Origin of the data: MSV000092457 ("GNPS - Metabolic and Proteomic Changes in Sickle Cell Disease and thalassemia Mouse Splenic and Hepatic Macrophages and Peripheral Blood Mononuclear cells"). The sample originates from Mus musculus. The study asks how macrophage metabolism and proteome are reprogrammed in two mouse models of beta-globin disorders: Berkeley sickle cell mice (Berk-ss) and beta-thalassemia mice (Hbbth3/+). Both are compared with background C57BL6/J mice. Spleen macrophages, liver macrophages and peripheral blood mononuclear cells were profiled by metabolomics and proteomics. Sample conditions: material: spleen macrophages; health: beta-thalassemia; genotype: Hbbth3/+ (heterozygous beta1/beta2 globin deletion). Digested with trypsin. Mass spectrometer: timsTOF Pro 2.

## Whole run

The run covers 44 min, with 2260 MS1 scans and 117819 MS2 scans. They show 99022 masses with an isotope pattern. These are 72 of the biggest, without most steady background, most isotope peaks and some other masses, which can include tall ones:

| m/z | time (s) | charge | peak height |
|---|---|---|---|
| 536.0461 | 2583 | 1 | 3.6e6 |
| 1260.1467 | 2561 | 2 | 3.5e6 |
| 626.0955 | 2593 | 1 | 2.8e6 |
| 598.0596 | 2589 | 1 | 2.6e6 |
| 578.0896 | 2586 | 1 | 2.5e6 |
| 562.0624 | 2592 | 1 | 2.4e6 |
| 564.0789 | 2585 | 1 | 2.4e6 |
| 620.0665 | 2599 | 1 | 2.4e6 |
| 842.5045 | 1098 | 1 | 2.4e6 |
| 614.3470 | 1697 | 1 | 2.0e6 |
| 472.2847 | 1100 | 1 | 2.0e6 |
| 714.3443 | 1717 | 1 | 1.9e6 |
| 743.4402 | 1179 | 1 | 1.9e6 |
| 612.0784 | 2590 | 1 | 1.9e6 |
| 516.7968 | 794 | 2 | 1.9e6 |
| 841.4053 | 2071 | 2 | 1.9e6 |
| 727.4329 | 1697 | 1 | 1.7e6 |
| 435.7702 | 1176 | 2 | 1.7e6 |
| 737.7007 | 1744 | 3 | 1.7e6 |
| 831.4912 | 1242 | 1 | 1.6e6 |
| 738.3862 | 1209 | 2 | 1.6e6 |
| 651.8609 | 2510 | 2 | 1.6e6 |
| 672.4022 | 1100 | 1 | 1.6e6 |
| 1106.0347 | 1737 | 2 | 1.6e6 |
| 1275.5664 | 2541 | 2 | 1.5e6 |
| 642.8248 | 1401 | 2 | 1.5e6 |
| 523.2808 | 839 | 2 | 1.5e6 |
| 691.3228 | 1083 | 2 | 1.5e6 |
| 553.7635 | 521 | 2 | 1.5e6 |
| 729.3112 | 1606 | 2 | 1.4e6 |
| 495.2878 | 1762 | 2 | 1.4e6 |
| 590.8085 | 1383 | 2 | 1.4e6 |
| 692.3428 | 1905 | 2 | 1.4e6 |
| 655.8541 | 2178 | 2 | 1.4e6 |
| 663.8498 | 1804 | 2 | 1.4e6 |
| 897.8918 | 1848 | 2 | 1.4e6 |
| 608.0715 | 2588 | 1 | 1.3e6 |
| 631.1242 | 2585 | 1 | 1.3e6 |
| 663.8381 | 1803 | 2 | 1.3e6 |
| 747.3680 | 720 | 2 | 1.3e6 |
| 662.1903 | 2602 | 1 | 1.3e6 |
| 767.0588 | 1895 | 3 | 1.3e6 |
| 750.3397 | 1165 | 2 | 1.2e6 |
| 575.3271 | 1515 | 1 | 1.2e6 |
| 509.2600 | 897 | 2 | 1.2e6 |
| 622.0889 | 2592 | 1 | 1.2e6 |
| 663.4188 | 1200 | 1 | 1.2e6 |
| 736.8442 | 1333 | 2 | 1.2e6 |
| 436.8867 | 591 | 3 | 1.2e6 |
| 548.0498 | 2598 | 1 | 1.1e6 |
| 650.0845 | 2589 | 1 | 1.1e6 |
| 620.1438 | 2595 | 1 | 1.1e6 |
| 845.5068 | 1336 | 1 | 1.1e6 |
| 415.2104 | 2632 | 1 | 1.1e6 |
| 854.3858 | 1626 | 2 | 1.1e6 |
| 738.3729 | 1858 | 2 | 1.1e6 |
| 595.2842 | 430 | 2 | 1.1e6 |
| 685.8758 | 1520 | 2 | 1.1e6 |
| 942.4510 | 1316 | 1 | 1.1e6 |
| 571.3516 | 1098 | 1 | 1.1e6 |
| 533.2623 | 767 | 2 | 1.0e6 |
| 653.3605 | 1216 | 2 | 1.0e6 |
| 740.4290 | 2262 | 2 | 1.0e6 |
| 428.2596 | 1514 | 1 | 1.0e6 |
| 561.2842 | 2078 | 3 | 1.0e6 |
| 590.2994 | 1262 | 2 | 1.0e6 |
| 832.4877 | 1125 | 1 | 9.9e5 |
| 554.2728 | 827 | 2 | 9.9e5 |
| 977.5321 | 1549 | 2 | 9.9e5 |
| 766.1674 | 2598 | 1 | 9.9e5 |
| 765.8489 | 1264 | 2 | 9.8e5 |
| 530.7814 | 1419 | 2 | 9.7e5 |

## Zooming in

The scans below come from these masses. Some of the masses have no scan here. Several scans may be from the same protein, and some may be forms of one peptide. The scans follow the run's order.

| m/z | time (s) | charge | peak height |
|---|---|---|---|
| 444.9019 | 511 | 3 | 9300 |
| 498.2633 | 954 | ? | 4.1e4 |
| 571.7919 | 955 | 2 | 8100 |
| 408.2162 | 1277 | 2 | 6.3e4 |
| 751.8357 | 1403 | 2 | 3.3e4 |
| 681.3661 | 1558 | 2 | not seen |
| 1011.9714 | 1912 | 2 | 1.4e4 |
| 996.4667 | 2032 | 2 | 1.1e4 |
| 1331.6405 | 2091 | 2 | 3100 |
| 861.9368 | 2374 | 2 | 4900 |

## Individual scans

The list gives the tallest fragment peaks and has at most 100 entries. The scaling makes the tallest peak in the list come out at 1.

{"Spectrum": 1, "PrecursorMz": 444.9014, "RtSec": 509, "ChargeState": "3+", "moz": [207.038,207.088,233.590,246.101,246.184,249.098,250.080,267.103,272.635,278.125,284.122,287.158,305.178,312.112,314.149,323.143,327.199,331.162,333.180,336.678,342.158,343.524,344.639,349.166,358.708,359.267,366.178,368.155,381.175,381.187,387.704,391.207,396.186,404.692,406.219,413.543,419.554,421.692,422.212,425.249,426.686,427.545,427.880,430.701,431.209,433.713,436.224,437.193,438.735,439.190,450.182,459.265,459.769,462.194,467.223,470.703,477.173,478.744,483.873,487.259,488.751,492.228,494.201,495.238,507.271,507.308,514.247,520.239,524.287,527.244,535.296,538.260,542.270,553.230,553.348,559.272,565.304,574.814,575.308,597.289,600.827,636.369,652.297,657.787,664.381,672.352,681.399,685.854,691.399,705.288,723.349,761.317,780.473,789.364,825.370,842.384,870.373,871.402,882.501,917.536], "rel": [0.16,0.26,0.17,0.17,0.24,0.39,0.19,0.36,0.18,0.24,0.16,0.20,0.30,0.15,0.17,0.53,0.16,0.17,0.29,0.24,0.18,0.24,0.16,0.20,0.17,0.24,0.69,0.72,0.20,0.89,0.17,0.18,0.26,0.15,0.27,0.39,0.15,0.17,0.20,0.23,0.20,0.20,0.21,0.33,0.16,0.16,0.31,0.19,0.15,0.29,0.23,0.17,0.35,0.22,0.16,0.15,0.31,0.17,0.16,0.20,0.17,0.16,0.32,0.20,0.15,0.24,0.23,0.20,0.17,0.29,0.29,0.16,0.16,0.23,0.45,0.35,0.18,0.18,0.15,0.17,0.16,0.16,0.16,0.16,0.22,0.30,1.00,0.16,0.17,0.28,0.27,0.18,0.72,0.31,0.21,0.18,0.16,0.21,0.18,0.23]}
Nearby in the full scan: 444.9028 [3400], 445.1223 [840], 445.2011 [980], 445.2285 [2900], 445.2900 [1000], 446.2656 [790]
Match: NATEHVQGHLVK (0.99)
Protein: Beta-adrenergic receptor kinase 1 (Grk2, Q99MK8)
Fragment ions:
246.18  y2
359.27  y3
459.27  y8²⁺
553.23  b5
553.35  y5
565.30  y10-H2O²⁺
600.83  y11-H2O²⁺
652.30  b6
664.38  y6-NH3
681.40  y6
780.47  y7
917.54  y8

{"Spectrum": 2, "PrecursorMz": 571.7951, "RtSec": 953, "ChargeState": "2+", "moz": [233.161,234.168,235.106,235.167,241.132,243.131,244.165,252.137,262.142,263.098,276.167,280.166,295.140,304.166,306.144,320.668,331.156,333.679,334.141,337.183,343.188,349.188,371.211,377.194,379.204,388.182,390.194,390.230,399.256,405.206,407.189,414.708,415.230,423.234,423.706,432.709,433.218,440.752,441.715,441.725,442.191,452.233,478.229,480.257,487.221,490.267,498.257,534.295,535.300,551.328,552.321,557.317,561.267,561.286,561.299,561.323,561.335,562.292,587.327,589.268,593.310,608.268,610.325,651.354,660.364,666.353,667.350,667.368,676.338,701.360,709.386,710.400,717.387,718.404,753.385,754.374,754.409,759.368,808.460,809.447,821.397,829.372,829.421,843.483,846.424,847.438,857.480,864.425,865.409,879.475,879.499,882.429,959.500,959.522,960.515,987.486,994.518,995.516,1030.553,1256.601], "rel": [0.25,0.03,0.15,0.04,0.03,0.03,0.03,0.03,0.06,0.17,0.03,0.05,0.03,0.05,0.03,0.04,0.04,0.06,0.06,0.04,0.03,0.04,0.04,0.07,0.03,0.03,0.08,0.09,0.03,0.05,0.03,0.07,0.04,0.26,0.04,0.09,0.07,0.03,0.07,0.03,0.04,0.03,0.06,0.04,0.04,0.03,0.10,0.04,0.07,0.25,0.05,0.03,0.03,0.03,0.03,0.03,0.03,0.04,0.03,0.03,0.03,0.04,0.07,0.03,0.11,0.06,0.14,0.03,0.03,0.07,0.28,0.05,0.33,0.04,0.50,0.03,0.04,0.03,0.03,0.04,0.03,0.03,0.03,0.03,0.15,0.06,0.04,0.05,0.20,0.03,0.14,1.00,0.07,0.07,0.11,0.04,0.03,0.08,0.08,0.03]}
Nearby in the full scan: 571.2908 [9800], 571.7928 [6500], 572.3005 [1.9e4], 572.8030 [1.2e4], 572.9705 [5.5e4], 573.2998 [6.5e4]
Match: FIESDKFTR (0.99)
Protein: Beta-adrenergic receptor kinase 1 (Grk2, Q99MK8)
Fragment ions:
233.16  a2
276.17  y2
333.68  y5²⁺
377.19  y6²⁺
423.23  y3
432.71  y7-H2O²⁺
441.72  y7²⁺
478.23  internal SDKF
498.26  y8²⁺
534.30  y4-NH3
551.33  y4
666.35  y5
753.39  y6
864.43  y7-H2O
865.41  y7-NH3
882.43  y7
995.52  y8

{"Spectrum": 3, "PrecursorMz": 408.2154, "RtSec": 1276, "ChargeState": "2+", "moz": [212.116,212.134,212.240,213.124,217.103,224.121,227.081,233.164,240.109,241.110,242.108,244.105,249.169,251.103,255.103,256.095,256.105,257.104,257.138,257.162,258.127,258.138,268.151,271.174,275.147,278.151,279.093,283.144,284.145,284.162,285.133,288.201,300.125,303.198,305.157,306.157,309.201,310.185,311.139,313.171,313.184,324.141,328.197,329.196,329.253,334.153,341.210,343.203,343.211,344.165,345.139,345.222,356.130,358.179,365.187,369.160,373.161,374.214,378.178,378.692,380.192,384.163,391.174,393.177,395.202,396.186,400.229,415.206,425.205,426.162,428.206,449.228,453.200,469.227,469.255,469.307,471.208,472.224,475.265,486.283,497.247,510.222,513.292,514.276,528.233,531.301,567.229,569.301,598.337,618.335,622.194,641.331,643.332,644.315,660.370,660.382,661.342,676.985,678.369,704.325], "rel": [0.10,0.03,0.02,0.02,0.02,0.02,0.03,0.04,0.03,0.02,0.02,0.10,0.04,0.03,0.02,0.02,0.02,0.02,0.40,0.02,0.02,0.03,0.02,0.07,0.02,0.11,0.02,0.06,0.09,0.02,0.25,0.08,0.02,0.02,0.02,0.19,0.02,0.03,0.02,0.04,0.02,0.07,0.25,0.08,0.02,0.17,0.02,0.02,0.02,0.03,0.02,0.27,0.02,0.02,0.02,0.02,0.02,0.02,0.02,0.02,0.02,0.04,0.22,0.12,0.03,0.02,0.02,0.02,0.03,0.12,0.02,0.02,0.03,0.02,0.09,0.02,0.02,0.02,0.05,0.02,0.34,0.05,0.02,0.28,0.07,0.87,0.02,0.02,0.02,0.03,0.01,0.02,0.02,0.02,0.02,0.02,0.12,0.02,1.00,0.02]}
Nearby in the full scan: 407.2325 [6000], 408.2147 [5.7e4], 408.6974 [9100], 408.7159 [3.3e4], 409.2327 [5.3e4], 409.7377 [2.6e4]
Match: HLGM(diox)GLR (0.55)
Protein: Non-lysosomal glucosylceramidase (Gba2, Q69ZF3), if the peptide is right
Fragment ions:
271.17  y2-NH3
283.14  y5²⁺
288.20  y2
328.20  y3-NH3
345.22  y3
453.20  b4-H2O
471.21  b4
510.22  b5-H2O
528.23  b5
661.34  y6-NH3
678.37  y6

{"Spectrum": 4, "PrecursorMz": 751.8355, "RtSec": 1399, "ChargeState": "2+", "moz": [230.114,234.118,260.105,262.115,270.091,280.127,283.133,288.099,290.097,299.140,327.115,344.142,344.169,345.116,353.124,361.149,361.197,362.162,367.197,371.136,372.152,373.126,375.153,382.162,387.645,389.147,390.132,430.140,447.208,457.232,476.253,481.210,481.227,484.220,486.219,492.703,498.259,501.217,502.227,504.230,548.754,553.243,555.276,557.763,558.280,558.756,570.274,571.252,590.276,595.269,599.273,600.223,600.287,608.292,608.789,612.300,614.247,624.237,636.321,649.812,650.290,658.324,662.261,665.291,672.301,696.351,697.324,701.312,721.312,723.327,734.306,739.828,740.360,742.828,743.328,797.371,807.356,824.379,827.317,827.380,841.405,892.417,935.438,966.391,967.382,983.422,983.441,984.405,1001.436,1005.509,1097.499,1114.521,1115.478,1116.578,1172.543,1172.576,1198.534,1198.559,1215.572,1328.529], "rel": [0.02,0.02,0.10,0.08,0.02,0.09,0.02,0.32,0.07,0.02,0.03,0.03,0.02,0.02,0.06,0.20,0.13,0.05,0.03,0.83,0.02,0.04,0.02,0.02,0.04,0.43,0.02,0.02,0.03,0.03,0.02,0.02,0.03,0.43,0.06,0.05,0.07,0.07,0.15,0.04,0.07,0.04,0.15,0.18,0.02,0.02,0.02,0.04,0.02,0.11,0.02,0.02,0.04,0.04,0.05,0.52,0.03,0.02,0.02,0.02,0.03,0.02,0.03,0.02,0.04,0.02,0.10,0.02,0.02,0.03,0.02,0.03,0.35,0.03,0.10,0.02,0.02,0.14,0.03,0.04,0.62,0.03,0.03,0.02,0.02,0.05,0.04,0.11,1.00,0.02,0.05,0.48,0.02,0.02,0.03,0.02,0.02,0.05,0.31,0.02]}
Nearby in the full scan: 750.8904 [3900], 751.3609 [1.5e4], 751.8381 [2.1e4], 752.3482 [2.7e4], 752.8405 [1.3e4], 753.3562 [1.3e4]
Match: QSEWMKNPAWEP (0.75)
Protein: Protein PRRC2B (Prrc2b, Q7TPM1), if the peptide is right
Fragment ions:
283.13  internal NPA
484.22  y4-H2O
492.70  b8-NH3²⁺
501.22  b8²⁺
502.23  y4
571.25  y9-NH3²⁺
599.27  y5
662.26  b5
742.83  p-H2O²⁺
743.33  p-NH3²⁺
824.38  y7-NH3
841.41  y7
983.44  b8-H2O
984.41  b8-NH3
1001.44  b8

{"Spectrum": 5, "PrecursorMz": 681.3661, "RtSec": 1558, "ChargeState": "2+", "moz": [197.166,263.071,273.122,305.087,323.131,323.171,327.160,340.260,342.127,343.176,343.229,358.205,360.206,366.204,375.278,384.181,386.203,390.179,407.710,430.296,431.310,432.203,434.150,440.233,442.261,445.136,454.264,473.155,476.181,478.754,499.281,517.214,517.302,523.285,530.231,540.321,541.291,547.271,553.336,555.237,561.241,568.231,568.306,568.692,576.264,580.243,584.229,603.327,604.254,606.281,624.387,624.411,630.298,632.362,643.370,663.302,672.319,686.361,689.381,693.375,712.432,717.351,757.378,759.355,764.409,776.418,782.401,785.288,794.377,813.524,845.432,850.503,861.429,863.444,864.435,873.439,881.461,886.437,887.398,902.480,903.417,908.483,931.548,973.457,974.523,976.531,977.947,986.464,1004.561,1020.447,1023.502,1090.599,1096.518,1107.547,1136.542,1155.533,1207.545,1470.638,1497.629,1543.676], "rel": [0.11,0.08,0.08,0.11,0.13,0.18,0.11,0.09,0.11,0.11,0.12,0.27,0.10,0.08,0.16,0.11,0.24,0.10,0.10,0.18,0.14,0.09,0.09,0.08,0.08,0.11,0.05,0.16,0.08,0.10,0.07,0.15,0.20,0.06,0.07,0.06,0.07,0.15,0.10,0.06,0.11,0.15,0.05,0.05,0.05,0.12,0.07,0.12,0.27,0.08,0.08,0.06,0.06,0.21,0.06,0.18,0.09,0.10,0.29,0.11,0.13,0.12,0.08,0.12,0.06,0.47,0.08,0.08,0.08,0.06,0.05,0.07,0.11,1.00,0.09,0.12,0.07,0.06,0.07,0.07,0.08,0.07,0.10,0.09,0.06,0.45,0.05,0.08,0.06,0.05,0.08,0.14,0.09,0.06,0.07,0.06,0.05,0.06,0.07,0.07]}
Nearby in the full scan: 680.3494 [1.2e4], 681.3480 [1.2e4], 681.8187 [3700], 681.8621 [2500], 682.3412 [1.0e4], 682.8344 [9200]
Match: GSQLLSSGSDGLLK (0.99)
Protein: Transducin beta-like protein 3 (Tbl3, Q8C4J7)
Fragment ions:
273.12  b3
358.21  a4
386.20  b4
430.30  y4
499.28  b5
568.31  b6-H2O
632.36  y6
689.38  y7
776.42  y8
845.43  y9-H2O
863.44  y9
976.53  y10

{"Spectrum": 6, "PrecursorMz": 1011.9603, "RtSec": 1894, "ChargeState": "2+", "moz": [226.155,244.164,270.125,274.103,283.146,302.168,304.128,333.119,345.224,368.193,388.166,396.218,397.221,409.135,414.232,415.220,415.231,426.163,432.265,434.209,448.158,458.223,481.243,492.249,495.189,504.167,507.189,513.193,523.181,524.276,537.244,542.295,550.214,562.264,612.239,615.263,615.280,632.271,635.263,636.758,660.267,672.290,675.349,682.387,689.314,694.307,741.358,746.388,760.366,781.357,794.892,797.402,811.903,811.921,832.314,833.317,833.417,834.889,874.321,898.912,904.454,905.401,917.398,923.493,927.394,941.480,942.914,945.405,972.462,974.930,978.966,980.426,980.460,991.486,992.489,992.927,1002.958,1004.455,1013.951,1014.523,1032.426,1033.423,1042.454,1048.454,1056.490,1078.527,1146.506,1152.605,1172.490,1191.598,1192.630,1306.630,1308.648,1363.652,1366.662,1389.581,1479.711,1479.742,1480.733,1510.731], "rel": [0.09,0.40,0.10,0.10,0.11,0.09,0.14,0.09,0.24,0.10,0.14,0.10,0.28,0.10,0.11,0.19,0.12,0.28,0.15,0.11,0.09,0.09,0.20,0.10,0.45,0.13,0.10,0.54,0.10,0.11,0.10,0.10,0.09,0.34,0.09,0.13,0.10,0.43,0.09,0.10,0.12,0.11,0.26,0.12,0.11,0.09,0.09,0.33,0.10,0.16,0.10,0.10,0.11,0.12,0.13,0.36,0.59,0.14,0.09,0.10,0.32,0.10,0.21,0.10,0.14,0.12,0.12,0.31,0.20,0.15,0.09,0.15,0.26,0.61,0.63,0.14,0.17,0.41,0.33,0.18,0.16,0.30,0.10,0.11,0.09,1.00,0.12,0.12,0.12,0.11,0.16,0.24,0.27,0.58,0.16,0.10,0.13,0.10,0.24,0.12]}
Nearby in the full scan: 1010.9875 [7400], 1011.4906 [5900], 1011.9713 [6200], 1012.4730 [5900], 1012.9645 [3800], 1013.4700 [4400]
Match: YFDSFGDLSSASAIM(ox)GNPK (0.99)
Protein: Hemoglobin subunit beta-2 (Hbb-b2, P02089) (or a close relative)
Fragment ions:
226.16  y2-H2O
244.16  y2
283.15  a2
397.22  y4-H2O
415.23  y4
426.16  b3
495.19  b4-H2O
513.19  b4
562.26  y5
632.27  a5
660.27  b5
675.35  y6
682.39  y7-CH4SO
746.39  y7
832.31  b7
833.42  y8
904.45  y9
917.40  a8
927.39  b8-H2O
945.41  b8
991.49  y10
992.49  y10+i
1002.96  p-H2O²⁺
1014.52  y11-CH4SO
1032.43  b9
1078.53  y11
1172.49  b11-H2O
1191.60  y12
1306.63  y13
1363.65  y14
1510.73  y15

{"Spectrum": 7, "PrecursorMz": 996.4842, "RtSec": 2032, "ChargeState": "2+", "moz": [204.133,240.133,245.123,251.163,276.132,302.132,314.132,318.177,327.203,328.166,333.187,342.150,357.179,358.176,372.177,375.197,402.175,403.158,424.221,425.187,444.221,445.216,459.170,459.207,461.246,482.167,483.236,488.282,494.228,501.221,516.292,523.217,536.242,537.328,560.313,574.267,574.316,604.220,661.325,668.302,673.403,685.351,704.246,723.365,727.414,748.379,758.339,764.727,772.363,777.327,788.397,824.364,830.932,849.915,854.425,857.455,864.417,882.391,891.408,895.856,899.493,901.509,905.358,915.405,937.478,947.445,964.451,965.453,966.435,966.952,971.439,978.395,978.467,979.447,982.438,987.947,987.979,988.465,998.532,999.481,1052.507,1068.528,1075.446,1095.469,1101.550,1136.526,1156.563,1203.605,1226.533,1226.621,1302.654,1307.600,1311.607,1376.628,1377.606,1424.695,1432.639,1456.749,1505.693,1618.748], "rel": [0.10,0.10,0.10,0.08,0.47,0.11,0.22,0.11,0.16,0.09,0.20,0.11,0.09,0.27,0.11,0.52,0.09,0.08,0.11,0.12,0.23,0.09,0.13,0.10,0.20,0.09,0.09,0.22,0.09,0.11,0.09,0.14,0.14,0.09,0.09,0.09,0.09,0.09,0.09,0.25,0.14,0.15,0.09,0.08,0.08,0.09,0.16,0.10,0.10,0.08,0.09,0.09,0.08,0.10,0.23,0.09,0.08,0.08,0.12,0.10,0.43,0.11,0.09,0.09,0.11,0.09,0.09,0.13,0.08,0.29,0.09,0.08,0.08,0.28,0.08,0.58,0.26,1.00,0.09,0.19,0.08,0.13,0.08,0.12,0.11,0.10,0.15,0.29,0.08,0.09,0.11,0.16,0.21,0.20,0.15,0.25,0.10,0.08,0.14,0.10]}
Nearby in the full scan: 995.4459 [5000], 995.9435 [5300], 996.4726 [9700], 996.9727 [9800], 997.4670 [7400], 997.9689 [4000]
Match: QFVLQC(cam)DSDPELVQWK (0.98)
Protein: Beta-adrenergic receptor kinase 1 (Grk2, Q99MK8)
Fragment ions:
276.13  b2
333.19  y2
358.18  b3-NH3
375.20  b3
402.18  internal LQC(cam)
444.22  y3-NH3
461.25  y3
488.28  b4
560.31  y4
673.40  y5
849.92  y14-H2O²⁺
891.41  b7
899.49  y7
987.98  p-NH3²⁺
1075.45  b9-H2O
1101.55  y9
1376.63  y11
1432.64  b12

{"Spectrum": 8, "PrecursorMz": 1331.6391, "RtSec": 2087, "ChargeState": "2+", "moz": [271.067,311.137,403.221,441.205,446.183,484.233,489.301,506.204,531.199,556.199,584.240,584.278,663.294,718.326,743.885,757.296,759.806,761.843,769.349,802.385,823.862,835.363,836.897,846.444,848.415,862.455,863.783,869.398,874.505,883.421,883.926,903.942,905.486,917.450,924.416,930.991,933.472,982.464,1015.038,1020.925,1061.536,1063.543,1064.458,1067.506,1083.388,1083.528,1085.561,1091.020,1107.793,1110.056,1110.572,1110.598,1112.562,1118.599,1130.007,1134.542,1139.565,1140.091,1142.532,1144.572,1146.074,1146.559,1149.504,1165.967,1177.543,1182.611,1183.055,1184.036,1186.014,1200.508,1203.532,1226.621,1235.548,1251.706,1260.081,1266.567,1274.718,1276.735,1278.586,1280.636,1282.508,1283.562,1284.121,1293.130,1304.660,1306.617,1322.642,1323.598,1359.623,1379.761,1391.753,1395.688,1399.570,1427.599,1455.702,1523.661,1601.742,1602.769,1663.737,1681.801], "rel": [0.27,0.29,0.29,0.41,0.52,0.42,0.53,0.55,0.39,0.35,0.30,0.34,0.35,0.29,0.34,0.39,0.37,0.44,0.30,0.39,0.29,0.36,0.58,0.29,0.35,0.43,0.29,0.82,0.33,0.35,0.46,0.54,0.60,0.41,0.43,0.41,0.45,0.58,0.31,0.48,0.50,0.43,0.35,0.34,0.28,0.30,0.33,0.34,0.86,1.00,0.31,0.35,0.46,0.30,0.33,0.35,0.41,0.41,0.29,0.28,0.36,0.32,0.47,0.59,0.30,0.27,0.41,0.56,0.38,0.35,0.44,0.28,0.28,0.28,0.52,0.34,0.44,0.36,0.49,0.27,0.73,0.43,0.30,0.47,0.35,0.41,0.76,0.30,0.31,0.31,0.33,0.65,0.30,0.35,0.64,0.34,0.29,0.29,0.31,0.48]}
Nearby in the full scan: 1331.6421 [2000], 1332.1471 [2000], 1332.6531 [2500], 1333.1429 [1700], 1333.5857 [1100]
Match: GEGEAPQSLLTM(ox)EEIQSVEETQIK (0.90)
Protein: Beta-adrenergic receptor kinase 1 (Grk2, Q99MK8)
Fragment ions:
489.30  y4
846.44  y7
869.40  b9
933.47  y8
1061.54  y9
1083.53  b11
1110.06  y19²⁺
1322.64  p-H2O²⁺
1359.62  b13
1601.74  b15

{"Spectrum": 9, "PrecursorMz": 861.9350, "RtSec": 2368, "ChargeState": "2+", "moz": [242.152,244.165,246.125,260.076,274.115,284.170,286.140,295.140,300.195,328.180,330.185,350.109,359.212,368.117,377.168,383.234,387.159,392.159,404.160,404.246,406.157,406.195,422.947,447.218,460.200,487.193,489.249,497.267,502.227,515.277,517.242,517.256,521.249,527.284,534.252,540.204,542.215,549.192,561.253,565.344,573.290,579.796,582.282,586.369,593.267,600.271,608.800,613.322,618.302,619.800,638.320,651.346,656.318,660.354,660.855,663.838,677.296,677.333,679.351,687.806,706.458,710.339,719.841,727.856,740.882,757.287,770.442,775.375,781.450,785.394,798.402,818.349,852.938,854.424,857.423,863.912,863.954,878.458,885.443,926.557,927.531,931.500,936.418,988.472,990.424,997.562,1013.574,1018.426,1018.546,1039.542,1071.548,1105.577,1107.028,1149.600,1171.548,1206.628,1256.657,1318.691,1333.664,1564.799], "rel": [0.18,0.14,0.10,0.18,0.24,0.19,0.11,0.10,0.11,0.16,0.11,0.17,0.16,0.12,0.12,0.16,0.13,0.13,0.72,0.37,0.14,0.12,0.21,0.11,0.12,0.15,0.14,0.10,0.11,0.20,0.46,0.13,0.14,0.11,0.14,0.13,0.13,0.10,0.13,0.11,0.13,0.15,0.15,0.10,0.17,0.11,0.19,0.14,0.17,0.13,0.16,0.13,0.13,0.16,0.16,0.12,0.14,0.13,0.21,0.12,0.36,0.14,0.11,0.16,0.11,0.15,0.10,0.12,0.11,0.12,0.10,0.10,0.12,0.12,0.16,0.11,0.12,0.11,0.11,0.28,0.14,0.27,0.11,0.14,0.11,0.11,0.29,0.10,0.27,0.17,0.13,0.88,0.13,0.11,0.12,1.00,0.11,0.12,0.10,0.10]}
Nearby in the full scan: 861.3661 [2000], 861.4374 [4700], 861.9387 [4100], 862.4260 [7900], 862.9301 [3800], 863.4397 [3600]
Match: C(pyrocam)FLLTSSADVIEKEK (0.40)
Protein: Antiviral innate immune response receptor RIG-I (Rigi, Q6Q899), if the peptide is right
Fragment ions:
286.14  internal ADV
404.16  b3
404.25  y3
489.25  a4
515.28  y4-H2O
517.24  b4
618.30  b5
651.35  y12-H2O²⁺
660.35  y12²⁺
660.86  y12²⁺+i
852.94  p-H2O²⁺
931.50  y8
1018.55  y9
1105.58  y10
1206.63  y11

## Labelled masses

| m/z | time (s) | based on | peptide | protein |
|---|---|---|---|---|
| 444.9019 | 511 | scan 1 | NATEHVQGHLVK | Grk2 |
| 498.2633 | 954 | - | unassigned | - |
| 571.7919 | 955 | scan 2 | FIESDKFTR | Grk2 |
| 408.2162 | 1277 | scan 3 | HLGM(diox)GLR (uncertain) | Gba2, if the peptide is right |
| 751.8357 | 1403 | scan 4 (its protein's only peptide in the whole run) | QSEWMKNPAWEP (uncertain) | Prrc2b, if the peptide is right (rests on one peptide) |
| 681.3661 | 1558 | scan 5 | GSQLLSSGSDGLLK | Tbl3 |
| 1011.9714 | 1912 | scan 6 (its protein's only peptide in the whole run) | YFDSFGDLSSASAIM(ox)GNPK | Hbb-b2 (or a close relative) (rests on one peptide) |
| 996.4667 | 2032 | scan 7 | QFVLQC(cam)DSDPELVQWK | Grk2 |
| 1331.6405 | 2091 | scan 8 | GEGEAPQSLLTM(ox)EEIQSVEETQIK | Grk2 |
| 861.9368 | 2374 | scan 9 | C(pyrocam)FLLTSSADVIEKEK (only a guess) | Rigi, if the peptide is right |

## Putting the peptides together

- Scans 1, 2, 7 and 8: 4 peptides of Beta-adrenergic receptor kinase 1 (Grk2, Q99MK8). These scans cover residues 127-138, 165-173, 592-615 and 629-644 of its 689 residues.